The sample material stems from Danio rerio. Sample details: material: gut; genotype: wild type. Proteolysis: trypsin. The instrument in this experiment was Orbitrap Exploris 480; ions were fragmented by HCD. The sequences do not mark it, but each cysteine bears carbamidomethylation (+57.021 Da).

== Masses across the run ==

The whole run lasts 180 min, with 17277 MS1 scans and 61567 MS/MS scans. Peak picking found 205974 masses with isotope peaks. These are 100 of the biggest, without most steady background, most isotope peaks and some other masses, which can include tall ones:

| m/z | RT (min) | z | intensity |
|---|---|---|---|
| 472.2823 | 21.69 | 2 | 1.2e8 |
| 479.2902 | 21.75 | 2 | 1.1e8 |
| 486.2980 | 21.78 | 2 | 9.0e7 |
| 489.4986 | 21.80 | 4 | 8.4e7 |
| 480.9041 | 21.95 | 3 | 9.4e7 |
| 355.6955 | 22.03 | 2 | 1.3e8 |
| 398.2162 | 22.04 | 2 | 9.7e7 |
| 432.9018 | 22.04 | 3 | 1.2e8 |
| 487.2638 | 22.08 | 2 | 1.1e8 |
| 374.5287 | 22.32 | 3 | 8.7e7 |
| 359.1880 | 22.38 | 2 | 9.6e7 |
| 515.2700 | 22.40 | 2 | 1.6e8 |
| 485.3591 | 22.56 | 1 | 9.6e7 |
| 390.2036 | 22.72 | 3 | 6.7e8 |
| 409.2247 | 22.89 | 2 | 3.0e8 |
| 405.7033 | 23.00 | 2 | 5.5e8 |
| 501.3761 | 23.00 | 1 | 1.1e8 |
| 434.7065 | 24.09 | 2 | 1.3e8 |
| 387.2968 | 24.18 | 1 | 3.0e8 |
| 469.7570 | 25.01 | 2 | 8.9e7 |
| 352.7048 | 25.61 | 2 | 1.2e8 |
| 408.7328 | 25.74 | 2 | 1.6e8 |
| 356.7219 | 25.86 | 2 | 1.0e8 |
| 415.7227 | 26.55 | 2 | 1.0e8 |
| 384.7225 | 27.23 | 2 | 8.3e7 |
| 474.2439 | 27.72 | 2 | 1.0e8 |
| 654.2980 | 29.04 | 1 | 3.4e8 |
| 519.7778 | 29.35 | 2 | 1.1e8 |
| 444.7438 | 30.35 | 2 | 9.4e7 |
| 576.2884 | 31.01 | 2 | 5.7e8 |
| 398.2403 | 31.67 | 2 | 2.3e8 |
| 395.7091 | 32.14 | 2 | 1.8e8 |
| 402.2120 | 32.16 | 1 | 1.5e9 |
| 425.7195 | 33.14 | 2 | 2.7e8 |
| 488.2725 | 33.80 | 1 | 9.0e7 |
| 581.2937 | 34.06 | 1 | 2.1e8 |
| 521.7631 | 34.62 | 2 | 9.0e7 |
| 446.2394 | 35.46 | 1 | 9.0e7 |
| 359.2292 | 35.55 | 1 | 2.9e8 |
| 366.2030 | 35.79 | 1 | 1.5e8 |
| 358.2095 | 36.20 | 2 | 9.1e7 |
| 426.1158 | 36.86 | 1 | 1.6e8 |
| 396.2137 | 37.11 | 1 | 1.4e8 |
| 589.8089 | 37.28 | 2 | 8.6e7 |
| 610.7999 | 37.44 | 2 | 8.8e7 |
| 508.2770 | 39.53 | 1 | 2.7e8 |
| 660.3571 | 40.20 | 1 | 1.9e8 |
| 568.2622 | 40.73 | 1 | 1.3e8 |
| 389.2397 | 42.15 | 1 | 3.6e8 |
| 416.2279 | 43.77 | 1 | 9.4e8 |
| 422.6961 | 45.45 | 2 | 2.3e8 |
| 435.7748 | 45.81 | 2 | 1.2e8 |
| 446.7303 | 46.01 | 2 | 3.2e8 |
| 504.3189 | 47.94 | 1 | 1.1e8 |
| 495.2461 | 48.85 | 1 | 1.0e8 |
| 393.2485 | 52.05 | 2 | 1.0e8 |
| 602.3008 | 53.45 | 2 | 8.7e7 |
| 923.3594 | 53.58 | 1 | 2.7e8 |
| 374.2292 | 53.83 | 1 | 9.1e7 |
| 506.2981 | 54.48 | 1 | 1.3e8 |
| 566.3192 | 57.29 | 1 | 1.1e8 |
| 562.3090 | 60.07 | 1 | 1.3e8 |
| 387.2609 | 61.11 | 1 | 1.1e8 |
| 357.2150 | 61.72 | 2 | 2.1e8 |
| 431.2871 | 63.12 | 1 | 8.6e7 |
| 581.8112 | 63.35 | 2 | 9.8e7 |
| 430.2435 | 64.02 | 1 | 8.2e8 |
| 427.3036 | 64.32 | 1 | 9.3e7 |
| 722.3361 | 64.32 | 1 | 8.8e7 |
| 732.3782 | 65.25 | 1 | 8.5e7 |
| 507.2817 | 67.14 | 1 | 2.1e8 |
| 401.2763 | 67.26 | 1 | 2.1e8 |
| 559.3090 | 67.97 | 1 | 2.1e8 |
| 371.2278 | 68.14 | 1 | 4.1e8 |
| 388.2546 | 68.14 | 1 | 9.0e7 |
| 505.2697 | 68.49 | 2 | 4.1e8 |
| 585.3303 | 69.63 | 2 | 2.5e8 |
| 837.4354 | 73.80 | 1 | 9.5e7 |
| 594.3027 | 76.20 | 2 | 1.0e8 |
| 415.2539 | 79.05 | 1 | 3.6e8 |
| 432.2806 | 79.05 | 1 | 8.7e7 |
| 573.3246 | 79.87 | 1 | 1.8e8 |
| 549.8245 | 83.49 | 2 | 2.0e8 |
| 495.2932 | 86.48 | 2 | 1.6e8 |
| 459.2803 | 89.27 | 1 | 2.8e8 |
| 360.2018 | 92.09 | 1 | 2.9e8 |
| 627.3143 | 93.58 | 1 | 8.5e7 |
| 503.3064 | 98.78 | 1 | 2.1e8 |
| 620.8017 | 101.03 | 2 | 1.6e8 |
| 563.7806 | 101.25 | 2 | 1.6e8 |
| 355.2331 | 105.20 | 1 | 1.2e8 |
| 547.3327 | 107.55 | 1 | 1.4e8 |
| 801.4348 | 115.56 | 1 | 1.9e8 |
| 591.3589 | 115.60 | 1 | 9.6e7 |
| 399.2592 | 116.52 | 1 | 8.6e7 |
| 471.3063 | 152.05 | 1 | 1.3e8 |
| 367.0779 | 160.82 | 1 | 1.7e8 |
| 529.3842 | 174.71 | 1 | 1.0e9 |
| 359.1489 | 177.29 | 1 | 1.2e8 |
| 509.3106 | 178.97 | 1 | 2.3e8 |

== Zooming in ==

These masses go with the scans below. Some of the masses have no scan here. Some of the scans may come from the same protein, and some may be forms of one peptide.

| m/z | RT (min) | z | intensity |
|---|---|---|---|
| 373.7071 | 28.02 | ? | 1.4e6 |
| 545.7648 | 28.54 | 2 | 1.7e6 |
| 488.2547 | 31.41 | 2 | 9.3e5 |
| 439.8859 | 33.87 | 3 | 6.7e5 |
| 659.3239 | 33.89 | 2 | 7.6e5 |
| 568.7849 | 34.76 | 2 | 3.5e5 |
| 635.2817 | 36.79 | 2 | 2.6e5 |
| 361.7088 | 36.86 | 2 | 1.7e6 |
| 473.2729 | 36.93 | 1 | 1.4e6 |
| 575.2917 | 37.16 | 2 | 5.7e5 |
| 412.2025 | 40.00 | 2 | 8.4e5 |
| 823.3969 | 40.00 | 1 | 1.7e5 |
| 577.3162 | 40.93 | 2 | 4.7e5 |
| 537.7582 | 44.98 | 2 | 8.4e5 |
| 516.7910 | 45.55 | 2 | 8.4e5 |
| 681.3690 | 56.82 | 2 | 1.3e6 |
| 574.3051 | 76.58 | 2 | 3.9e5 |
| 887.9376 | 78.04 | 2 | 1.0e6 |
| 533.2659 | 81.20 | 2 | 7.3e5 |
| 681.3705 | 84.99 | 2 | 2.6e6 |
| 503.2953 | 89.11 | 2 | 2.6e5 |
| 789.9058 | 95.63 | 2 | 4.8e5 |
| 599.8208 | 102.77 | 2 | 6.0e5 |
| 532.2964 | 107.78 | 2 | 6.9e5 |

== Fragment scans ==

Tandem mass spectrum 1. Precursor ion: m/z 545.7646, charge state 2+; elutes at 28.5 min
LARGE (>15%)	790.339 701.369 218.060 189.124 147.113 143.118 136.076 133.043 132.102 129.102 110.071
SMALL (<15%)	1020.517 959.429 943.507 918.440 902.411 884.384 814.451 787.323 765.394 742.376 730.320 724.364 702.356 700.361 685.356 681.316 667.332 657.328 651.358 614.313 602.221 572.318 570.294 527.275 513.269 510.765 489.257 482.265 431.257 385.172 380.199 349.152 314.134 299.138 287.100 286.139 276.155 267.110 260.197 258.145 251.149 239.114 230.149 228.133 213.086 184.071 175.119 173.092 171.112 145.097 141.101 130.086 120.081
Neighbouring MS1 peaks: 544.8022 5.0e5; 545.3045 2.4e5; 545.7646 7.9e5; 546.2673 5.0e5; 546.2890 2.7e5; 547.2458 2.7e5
Rank 1: no reliable match

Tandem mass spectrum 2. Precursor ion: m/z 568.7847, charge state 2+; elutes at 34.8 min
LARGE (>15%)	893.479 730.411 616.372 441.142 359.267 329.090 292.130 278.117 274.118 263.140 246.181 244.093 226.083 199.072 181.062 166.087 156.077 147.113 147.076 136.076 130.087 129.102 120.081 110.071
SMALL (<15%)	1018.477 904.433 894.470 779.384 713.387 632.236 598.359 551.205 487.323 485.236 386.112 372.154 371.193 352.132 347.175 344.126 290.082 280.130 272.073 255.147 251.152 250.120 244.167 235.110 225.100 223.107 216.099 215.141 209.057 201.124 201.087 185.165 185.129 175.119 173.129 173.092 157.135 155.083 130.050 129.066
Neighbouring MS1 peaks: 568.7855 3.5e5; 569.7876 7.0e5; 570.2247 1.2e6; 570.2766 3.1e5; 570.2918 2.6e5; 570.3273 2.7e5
Rank 1: ENYNEQLVK
Confidence in the match: 99%
Not ruled out: none found
Protein: Acid sphingomyelinase-like phosphodiesterase (smpdl3a, A0A8M2BHJ3)
Ions assigned: 129.10 is y1-18; 130.09 is y1-17; 136.08 is imm. Y; 147.11 is y1; 216.10 is a2; 226.08 is b2-18; 244.09 is b2; 244.17 is y4^2; 246.18 is y2; 359.27 is y3; 371.19 is internal-EQL; 372.15 is internal-NEQ; 485.24 is internal-NEQL; 487.32 is y4; 598.36 is y5-18; 616.37 is y5; 632.24 is b5-18; 713.39 is y6-17; 730.41 is y6; 893.48 is y7

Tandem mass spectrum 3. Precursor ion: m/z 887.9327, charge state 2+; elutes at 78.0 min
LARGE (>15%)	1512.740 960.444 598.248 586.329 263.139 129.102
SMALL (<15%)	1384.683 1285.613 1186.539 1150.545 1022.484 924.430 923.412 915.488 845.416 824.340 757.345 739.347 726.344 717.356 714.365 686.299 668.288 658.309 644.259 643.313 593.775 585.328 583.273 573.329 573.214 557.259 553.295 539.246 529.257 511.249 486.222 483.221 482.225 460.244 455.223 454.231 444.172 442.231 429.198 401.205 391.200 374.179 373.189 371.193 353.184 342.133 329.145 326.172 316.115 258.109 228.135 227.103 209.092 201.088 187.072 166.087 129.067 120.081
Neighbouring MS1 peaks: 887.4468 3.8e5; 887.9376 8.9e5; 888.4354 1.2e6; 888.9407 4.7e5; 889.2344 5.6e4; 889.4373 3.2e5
Rank 1: AYKPEQQDPEVVQPF
Confidence in the match: 90%
Not ruled out: none found
Protein: Aminopeptidase NAALADL1 (naaladl1, A2BGQ8)
Ions assigned: 120.08 is imm. F; 166.09 is y1; 209.09 is internal-PE-18; 227.10 is internal-PE; 228.14 is internal-VQ; 258.11 is internal-EQ; 263.14 is y2; 326.17 is internal-PEV; 342.13 is internal-DPE; 373.19 is y3-18; 391.20 is y3; 483.22 is internal-PEQQ; 529.26 is b9^2; 593.78 is b10^2; 598.25 is internal-PEQQD; 643.31 is b11^2; 717.36 is b6; 845.42 is b7; 960.44 is b8; 1186.54 is b10; 1285.61 is b11; 1384.68 is b12; 1512.74 is b13

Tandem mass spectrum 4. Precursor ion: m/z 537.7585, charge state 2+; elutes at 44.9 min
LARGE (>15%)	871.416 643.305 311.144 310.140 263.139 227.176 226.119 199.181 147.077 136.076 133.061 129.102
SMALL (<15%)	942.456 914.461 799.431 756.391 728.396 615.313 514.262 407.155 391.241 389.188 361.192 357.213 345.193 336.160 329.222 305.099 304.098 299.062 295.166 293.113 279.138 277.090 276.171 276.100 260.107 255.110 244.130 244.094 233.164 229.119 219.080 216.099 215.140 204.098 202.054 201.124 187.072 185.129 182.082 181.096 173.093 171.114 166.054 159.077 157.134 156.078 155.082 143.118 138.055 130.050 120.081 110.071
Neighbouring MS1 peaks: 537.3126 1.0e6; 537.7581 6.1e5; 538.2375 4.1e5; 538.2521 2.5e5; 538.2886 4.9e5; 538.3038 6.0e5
Rank 1: DRLEELDAN
Confidence in the match: 99%
Not ruled out: none found
Protein: Clathrin light chain (clta, Q6P937)
Ions assigned: 133.06 is y1; 187.07 is y2-17; 204.10 is y2; 255.11 is b2-17; 514.26 is b4; 615.31 is a5; 643.31 is b5; 728.40 is a6; 756.39 is b6; 871.42 is b7; 914.46 is a8; 942.46 is b8

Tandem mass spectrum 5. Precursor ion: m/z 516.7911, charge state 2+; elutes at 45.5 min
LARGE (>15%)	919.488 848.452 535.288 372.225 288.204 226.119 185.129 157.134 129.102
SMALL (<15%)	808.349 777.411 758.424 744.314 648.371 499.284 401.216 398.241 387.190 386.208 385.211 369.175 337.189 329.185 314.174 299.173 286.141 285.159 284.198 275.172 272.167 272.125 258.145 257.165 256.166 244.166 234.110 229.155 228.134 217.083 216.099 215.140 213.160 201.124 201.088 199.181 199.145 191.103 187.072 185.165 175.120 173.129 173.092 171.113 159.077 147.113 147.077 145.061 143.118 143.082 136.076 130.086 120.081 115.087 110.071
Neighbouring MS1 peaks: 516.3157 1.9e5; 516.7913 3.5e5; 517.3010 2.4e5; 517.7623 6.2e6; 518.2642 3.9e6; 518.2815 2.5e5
Rank 1: LAAELYPQK
Confidence in the match: 99%
Not ruled out: none found
Protein: Glutamine--fructose-6-phosphate aminotransferase [isomerizing] 1 isoform X1 (gfpt1, A0AC58G7W6)
Ions assigned: 115.09 is internal-AA-28; 129.10 is y1-18; 130.09 is y1-17; 136.08 is imm. Y; 143.08 is internal-AA; 147.11 is y1; 157.13 is a2; 173.09 is internal-AE-28; 185.13 is b2; 201.09 is internal-AE; 226.12 is internal-PQ; 256.17 is b3; 258.15 is y2-17; 272.13 is internal-AAE; 275.17 is y2; 314.17 is internal-AEL; 372.23 is y3; 385.21 is b4; 535.29 is y4; 648.37 is y5; 777.41 is y6; 848.45 is y7; 919.49 is y8

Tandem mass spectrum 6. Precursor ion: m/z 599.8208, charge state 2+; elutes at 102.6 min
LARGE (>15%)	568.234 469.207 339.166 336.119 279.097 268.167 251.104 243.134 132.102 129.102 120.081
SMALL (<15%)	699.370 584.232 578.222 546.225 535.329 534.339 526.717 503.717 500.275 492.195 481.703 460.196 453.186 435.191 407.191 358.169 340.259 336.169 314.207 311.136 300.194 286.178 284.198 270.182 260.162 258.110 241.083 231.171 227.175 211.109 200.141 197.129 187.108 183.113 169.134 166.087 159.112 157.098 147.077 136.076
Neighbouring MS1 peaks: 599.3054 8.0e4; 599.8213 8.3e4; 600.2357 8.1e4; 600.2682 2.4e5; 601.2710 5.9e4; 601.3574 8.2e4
Rank 1: VSVVDPENQVL
Confidence in the match: 80%
Not ruled out: none found
Protein: Aminopeptidase NAALADL1 (naaladl1, A2BGQ8), if the peptide is right
Ions assigned: 132.10 is y1; 159.11 is a2; 187.11 is b2; 231.17 is y2; 268.17 is b3-18; 286.18 is b3; 500.28 is b5; 699.37 is y6

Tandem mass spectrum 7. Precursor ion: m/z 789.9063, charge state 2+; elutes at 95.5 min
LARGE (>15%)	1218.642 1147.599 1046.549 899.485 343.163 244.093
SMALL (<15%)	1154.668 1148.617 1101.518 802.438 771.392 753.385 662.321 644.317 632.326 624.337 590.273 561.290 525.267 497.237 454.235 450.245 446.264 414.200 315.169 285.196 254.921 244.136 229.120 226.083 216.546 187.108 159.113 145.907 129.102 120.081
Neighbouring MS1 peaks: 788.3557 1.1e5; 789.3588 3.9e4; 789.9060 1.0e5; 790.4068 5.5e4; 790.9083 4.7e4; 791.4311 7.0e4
Rank 1: SSSVATFPGLADAVEK
Confidence in the match: 99%
Not ruled out: none found
Protein: Aminopeptidase NAALADL1 (naaladl1, A2BGQ8)
Ions assigned: 120.08 is imm. F; 129.10 is y1-18; 159.11 is internal-SV-28; 187.11 is internal-SV; 229.12 is internal-VE; 244.09 is b3-18; 343.16 is b4-18; 414.20 is b5-18; 446.26 is y4; 450.25 is y9^2; 525.27 is internal-PGLADA; 561.29 is y5; 632.33 is y6; 662.32 is b7-18; 802.44 is y8; 899.49 is y9; 1046.55 is y10; 1147.60 is y11; 1218.64 is y12

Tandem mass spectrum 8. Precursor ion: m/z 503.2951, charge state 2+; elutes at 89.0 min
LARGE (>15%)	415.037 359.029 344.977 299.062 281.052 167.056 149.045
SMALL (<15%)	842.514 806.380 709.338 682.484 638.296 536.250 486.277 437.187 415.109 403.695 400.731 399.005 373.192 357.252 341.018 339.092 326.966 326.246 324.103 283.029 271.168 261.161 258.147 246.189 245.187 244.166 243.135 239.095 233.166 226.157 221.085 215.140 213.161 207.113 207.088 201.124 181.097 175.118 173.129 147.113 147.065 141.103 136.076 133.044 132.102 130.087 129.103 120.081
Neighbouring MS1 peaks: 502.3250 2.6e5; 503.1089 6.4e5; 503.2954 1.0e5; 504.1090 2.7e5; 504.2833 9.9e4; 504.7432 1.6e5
Rank 1: YCLVIIPK
Confidence in the match: 90%
Not ruled out: none found
Protein: Mitochondrial pyruvate carrier (mpc2a, A0A8M1N2B8)
Ions assigned: 129.10 is y1-18; 130.09 is y1-17; 133.04 is imm. C(cam); 136.08 is imm. Y; 147.11 is y1; 226.16 is y2-18; 244.17 is y2; 324.10 is b2; 357.25 is y3; 437.19 is b3; 536.25 is b4; 682.48 is y6; 842.51 is y7

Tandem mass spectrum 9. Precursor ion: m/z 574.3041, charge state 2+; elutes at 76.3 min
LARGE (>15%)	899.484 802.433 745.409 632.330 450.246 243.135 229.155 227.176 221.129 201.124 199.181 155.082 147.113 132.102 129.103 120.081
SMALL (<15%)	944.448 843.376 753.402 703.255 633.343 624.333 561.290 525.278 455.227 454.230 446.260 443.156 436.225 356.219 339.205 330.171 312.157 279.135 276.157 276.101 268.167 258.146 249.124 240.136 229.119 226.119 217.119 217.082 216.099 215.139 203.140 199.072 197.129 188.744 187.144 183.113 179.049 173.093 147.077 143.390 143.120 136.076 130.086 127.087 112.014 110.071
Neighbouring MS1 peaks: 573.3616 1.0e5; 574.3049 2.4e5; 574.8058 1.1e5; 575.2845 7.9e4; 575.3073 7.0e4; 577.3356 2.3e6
Compared with scan 7, this peptide measures about 431.20 Da lighter. Shared peaks include that scan's y4, y5, y6, y8, y9 and y9^2.
Rank 1: TFPGLADAVEK
Confidence in the match: 99%
Not ruled out: none found
Protein: Aminopeptidase NAALADL1 (naaladl1, A2BGQ8)
Ions assigned: 120.08 is imm. F; 127.09 is internal-PG-28; 129.10 is y1-18; 130.09 is y1-17; 147.11 is y1; 155.08 is internal-PG; 201.12 is internal-VE-28; 221.13 is a2; 229.12 is internal-VE; 249.12 is b2; 258.15 is y2-18; 268.17 is internal-PGL; 276.16 is y2; 339.21 is internal-PGLA; 446.26 is y4; 450.25 is y9^2; 454.23 is internal-PGLAD; 561.29 is y5; 632.33 is y6; 745.41 is y7; 802.43 is y8; 899.48 is y9

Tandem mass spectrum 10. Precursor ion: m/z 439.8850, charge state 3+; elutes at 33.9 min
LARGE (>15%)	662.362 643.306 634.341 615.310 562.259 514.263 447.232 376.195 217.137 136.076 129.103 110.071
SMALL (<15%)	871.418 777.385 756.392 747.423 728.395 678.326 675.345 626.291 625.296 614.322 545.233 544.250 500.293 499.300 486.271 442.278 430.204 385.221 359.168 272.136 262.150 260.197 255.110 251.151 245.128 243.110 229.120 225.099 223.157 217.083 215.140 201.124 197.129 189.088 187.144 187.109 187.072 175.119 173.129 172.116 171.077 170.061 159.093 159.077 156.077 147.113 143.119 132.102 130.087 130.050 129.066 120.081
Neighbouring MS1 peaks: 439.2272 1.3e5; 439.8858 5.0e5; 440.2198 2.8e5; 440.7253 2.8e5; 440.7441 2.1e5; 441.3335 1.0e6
Relative to scan 4, the neutral mass is about 243.13 Da heavier. The peaks in common include scan 4's b4, b5, b6 and b7. Shifted by that mass: scan 4's y1 to 376.20 (y3 here), y2 to 447.23 (y4 here).
Rank 1: DRLEELDANSR
Confidence in the match: 99%
Not ruled out: none found
Protein: Clathrin light chain (clta, Q6P937)
Ions assigned: 159.08 is internal-DA-28; 175.12 is y1; 187.07 is internal-DA; 201.12 is internal-LD-28; 229.12 is internal-LD; 245.13 is y2-17; 255.11 is b2-17; 262.15 is y2; 272.14 is b2; 359.17 is y3-17; 376.20 is y3; 385.22 is b3; 430.20 is y4-17; 447.23 is y4; 486.27 is a4; 514.26 is b4; 544.25 is y5-18; 545.23 is y5-17; 562.26 is y5; 615.31 is a5; 625.30 is b5-18; 643.31 is b5; 675.35 is y6; 728.40 is a6; 756.39 is b6; 871.42 is b7

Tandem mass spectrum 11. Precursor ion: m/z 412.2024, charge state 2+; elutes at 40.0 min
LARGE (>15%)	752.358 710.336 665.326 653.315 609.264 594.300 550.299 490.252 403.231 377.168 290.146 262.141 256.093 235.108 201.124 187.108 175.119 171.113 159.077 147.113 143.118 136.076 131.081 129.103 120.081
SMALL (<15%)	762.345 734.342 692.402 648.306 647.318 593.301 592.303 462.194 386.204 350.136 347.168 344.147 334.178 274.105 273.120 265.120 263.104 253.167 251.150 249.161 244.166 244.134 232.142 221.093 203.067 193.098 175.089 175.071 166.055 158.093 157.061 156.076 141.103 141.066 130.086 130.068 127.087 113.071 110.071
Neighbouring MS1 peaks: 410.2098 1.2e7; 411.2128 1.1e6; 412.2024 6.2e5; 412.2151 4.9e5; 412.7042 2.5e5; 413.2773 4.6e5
Rank 1: ASDFLDR
Confidence in the match: 99%
Not ruled out: none found
Protein: Glutamine--fructose-6-phosphate aminotransferase [isomerizing] 1 isoform X1 (gfpt1, A0AC58G7W6)
Ions assigned: 120.08 is imm. F; 131.08 is a2; 141.07 is b2-18; 158.09 is y1-17; 159.08 is b2; 175.07 is internal-SD-28; 175.12 is y1; 203.07 is internal-SD; 235.11 is internal-DF-28; 256.09 is b3-18; 263.10 is internal-DF; 273.12 is y2-17; 274.11 is b3; 290.15 is y2; 350.14 is internal-SDF; 386.20 is y3-17; 403.23 is y3; 550.30 is y4; 647.32 is y5-18; 648.31 is y5-17; 665.33 is y5; 734.34 is y6-18; 752.36 is y6

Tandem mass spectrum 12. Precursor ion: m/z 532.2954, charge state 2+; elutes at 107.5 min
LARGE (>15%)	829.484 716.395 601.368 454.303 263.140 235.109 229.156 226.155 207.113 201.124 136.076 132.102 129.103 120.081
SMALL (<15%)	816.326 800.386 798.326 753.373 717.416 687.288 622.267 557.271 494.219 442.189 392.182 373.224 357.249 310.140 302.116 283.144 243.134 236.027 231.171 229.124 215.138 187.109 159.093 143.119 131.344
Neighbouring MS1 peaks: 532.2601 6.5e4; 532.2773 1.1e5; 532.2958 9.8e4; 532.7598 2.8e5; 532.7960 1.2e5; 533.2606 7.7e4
Rank 1: AYIDFPKPL
Confidence in the match: 99%
Not ruled out: none found
Protein: Enoyl-CoA delta isomerase 2 (eci2, A0A8M1N0S4)
Ions assigned: 120.08 is imm. F; 132.10 is y1; 136.08 is imm. Y; 207.11 is a2; 226.16 is internal-PK; 229.16 is y2; 235.11 is b2; 357.25 is y3; 373.22 is internal-FPK; 392.18 is internal-YID; 454.30 is y4; 601.37 is y5; 716.40 is y6; 829.48 is y7

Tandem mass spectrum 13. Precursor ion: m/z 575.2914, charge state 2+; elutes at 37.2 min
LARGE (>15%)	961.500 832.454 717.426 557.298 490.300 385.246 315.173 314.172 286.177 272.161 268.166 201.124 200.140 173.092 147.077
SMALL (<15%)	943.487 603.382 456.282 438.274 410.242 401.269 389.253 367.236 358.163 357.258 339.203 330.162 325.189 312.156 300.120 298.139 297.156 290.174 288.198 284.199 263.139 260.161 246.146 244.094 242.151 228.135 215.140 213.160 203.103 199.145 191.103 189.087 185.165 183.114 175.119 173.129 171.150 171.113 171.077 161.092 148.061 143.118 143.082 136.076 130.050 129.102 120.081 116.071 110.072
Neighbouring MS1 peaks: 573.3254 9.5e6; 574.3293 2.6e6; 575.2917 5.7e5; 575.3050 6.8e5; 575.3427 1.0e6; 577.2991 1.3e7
Rank 1: STEDNITTIR
Confidence in the match: 99%
Not ruled out: none found
Protein: Enoyl-CoA delta isomerase 2 (eci2, A0A8M1N0S4)
Ions assigned: 161.09 is a2; 171.08 is b2-18; 175.12 is y1; 189.09 is b2; 300.12 is b3-18; 389.25 is y3; 490.30 is y4; 603.38 is y5; 717.43 is y6; 832.45 is y7; 943.49 is y8-18; 961.50 is y8

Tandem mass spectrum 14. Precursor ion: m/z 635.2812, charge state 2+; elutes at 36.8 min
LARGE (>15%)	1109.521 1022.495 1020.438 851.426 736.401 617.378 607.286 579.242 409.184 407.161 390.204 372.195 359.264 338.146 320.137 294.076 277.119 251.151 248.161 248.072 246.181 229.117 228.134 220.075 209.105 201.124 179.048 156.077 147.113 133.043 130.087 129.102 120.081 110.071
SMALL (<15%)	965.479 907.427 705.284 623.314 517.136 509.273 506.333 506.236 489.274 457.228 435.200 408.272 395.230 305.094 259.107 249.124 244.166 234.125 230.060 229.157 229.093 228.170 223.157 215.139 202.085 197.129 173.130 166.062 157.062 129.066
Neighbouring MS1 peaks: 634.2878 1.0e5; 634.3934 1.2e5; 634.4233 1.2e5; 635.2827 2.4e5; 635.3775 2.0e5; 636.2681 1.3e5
Rank 1: CSGNDLNNFTK
Confidence in the match: 99%
Not ruled out: none found
Protein: Enoyl-CoA delta isomerase 2 (eci2, A0A8M1N0S4)
Ions assigned: 120.08 is imm. F; 129.10 is y1-18; 130.09 is y1-17; 133.04 is a1; 147.11 is y1; 220.08 is a2; 230.06 is b2-18; 248.07 is b2; 248.16 is y2; 305.09 is b3; 395.23 is y3; 509.27 is y4; 517.14 is b5-17; 623.31 is y5; 736.40 is y6; 851.43 is y7; 965.48 is y8; 1022.50 is y9; 1109.52 is y10

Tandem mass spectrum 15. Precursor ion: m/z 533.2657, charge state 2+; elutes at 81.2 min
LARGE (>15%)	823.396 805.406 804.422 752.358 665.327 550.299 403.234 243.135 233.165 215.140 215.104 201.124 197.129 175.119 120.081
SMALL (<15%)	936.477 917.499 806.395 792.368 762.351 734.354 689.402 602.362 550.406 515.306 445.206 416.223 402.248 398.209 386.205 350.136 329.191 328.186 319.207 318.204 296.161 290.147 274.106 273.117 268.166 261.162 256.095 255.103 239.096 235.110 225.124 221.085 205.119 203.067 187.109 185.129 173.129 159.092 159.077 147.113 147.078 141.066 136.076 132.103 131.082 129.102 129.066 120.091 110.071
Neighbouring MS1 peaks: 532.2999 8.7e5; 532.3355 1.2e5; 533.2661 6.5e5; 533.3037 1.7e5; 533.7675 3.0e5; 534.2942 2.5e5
Against scan 11, the neutral mass is about 242.13 Da heavier. Recurring here: scan 11's y1, y2, y3, y4, y5 and y6.
Rank 1: ELASDFLDR
Confidence in the match: 99%
Not ruled out: none found
Protein: Glutamine--fructose-6-phosphate aminotransferase [isomerizing] 1 isoform X1 (gfpt1, A0AC58G7W6)
Ions assigned: 120.08 is imm. F; 131.08 is internal-AS-28; 141.07 is internal-AS-18; 159.08 is internal-AS; 175.12 is y1; 185.13 is internal-LA; 203.07 is internal-SD; 215.14 is a2; 225.12 is b2-18; 233.17 is internal-FL-28; 243.14 is b2; 256.10 is internal-ASD-18; 261.16 is internal-FL; 273.12 is y2-17; 274.11 is internal-ASD; 290.15 is y2; 296.16 is b3-18; 350.14 is internal-SDF; 386.21 is y3-17; 403.23 is y3; 550.30 is y4; 665.33 is y5; 734.35 is y6-18; 752.36 is y6; 823.40 is y7; 936.48 is y8

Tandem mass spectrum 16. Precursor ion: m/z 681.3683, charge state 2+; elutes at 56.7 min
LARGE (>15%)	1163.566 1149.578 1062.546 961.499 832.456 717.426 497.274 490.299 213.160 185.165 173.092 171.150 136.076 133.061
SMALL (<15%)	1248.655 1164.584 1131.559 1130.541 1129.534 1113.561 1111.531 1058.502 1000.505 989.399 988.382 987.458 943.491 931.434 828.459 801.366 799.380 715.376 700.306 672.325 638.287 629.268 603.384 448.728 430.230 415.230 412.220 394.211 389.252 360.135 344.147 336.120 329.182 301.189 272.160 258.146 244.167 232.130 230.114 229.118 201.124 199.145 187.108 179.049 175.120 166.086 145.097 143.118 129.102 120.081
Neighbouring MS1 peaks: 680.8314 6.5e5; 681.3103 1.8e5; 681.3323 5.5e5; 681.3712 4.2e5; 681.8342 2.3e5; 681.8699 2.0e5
Against scan 13, this peptide measures about 212.15 Da heavier. Recurring here: scan 13's y1, y3, y4, y5, y6, y7 and y8.
Rank 1: LVSTEDNITTIR
Confidence in the match: 99%
Not ruled out: none found
Protein: Enoyl-CoA delta isomerase 2 (eci2, A0A8M1N0S4)
Ions assigned: 175.12 is y1; 185.17 is a2; 187.11 is internal-VS; 213.16 is b2; 329.18 is internal-NIT; 389.25 is y3; 430.23 is internal-NITT; 490.30 is y4; 603.38 is y5; 717.43 is y6; 832.46 is y7; 943.49 is y8-18; 961.50 is y8; 1062.55 is y9; 1131.56 is y10-18; 1149.58 is y10; 1248.66 is y11

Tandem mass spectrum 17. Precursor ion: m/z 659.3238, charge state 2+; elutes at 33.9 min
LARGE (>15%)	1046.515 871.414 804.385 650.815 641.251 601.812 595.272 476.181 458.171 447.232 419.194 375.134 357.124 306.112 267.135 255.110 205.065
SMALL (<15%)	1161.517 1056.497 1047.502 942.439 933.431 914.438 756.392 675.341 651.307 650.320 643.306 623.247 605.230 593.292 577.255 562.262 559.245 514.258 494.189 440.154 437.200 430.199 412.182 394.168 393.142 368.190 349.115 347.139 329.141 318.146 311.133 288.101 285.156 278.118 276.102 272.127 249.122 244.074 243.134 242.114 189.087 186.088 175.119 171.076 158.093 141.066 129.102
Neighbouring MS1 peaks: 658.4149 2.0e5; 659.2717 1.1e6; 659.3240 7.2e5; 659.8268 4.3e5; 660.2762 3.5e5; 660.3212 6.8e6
Same neutral mass as scan 10, at another charge and at about the same time. Shared peaks include scan 10's b4, b5, b6, b7, y1, y4, y5 and y6.
Rank 1: DRLEELDANSR
Confidence in the match: 99%
Not ruled out: none found
Protein: Clathrin light chain (clta, Q6P937)
Ions assigned: 158.09 is y1-17; 175.12 is y1; 255.11 is b2-17; 368.19 is b3-17; 447.23 is y4; 514.26 is b4; 562.26 is y5; 593.29 is y10-17^2; 601.81 is y10^2; 643.31 is b5; 650.32 is parent-18^2; 650.82 is parent-17^2; 675.34 is y6; 756.39 is b6; 804.39 is y7; 871.41 is b7; 933.43 is y8; 1046.52 is y9; 1056.50 is b9

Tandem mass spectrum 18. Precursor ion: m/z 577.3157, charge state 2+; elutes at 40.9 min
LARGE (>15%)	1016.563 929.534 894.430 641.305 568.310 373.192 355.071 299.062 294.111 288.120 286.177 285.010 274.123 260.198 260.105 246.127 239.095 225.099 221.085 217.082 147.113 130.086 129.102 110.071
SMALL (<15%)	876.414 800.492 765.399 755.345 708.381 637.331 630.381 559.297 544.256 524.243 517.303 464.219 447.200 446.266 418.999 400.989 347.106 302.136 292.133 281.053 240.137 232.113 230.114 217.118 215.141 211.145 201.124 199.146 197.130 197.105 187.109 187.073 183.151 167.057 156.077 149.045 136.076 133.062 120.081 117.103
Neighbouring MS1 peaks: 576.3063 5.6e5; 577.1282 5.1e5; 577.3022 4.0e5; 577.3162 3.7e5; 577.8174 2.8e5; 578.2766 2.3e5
Rank 1: HSEGILAGELK
Confidence in the match: 99%
Not ruled out: none found
Protein: Glutamine--fructose-6-phosphate aminotransferase [isomerizing] 1 isoform X1 (gfpt1, A0AC58G7W6)
Ions assigned: 110.07 is imm. H; 129.10 is y1-18; 130.09 is y1-17; 147.11 is y1; 197.11 is a2; 225.10 is b2; 260.20 is y2; 446.27 is y4; 517.30 is y5; 524.24 is b5; 568.31 is parent-18^2; 630.38 is y6; 637.33 is b6; 708.38 is b7; 765.40 is b8; 800.49 is y8; 876.41 is b9-18; 894.43 is b9; 929.53 is y9; 1016.56 is y10

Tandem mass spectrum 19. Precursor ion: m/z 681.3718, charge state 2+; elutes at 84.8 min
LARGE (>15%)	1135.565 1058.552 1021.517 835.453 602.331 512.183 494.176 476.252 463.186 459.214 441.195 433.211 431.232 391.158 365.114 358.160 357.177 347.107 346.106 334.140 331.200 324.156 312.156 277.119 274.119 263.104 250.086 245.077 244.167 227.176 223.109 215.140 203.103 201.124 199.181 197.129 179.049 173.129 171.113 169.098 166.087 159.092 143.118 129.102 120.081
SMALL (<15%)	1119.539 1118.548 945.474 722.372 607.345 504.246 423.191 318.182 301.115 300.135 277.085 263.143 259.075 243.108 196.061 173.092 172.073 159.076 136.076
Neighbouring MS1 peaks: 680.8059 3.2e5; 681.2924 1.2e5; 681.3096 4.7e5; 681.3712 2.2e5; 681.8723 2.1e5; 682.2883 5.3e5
Rank 1: LINGELDYISPK
Confidence in the match: 99%
Not ruled out: none found
Protein: Platelet-activating factor acetylhydrolase IB subunit alpha1 (pafah1b3, Q7ZTU4)
Ions assigned: 129.10 is y1-18; 136.08 is imm. Y; 199.18 is a2; 227.18 is b2; 244.17 is y2; 301.12 is internal-NGE; 331.20 is y3; 358.16 is internal-ELD; 607.35 is y5; 722.37 is y6; 835.45 is y7; 1021.52 is y9; 1118.55 is y10-17; 1135.57 is y10

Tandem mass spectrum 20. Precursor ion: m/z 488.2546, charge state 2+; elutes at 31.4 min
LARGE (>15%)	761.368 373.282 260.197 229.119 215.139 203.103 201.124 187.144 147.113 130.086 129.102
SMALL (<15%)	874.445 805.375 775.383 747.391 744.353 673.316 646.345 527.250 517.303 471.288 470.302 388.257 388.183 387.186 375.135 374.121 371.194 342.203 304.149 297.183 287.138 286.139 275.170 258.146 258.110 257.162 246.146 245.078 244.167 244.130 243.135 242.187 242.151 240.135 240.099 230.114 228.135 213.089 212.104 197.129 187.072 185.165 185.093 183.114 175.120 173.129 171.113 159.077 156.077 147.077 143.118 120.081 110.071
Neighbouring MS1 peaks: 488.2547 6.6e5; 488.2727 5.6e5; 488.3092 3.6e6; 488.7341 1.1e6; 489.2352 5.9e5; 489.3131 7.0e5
Rank 1: TLDEEIQK
Confidence in the match: 98%
Not ruled out: none found
Protein: Glutamine--fructose-6-phosphate aminotransferase [isomerizing] 1 isoform X1 (gfpt1, A0AC58G7W6)
Ions assigned: 129.10 is y1-18; 130.09 is y1-17; 147.11 is y1; 187.14 is a2; 197.13 is b2-18; 215.14 is b2; 257.16 is y2-18; 258.15 is y2-17; 275.17 is y2; 371.19 is internal-EIQ; 374.12 is internal-DEE; 388.26 is y3; 517.30 is y4; 646.35 is y5; 744.35 is y6-17; 761.37 is y6; 874.45 is y7

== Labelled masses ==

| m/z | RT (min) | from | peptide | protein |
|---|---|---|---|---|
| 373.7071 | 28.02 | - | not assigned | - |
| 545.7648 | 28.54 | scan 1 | not assigned | - |
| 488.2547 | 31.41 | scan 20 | TLDEEIQK | gfpt1 |
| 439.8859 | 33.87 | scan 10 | DRLEELDANSR | clta |
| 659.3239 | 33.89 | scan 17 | DRLEELDANSR | clta |
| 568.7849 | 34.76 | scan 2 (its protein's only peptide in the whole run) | ENYNEQLVK | smpdl3a (rests on one peptide) |
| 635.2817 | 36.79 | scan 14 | CSGNDLNNFTK | eci2 |
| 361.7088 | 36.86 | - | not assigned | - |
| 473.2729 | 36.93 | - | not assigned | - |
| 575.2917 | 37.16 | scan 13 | STEDNITTIR | eci2 |
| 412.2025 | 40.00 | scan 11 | ASDFLDR | gfpt1 |
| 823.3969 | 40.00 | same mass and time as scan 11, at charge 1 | ASDFLDR | gfpt1 |
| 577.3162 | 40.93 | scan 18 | HSEGILAGELK | gfpt1 |
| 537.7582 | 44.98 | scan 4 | DRLEELDAN | clta |
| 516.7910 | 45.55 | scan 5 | LAAELYPQK | gfpt1 |
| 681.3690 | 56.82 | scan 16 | LVSTEDNITTIR | eci2 |
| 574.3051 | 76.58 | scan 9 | TFPGLADAVEK | naaladl1 |
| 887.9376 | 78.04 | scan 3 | AYKPEQQDPEVVQPF | naaladl1 |
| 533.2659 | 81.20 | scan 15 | ELASDFLDR | gfpt1 |
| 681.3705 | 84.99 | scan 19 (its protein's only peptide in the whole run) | LINGELDYISPK | pafah1b3 (rests on one peptide) |
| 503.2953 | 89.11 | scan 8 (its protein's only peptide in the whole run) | YCLVIIPK | mpc2a (rests on one peptide) |
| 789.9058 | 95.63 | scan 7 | SSSVATFPGLADAVEK | naaladl1 |
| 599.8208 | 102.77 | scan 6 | VSVVDPENQVL (uncertain) | naaladl1, if the peptide is right |
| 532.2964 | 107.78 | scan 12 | AYIDFPKPL | eci2 |

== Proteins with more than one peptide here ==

- Scans 3, 7 and 9: 3 peptides of Aminopeptidase NAALADL1 (naaladl1, A2BGQ8). These scans cover residues 140-154 and 690-705 of its 740 residues. Scan 6 may belong here too.
- Scans 4, 10 and 17: 2 peptides of Clathrin light chain (clta, Q6P937). These scans cover residues 106-116 of its 235 residues.
- Scans 5, 11, 15, 18 and 20: 5 peptides of Glutamine--fructose-6-phosphate aminotransferase [isomerizing] 1 isoform X1 (gfpt1, A0AC58G7W6). These scans cover residues 400-408, 523-539 and 567-577 of its 707 residues.
- Scans 12, 13, 14 and 16: 4 peptides of Enoyl-CoA delta isomerase 2 (eci2, A0A8M1N0S4). These scans cover residues 141-152, 195-205 and 228-236 of its 392 residues.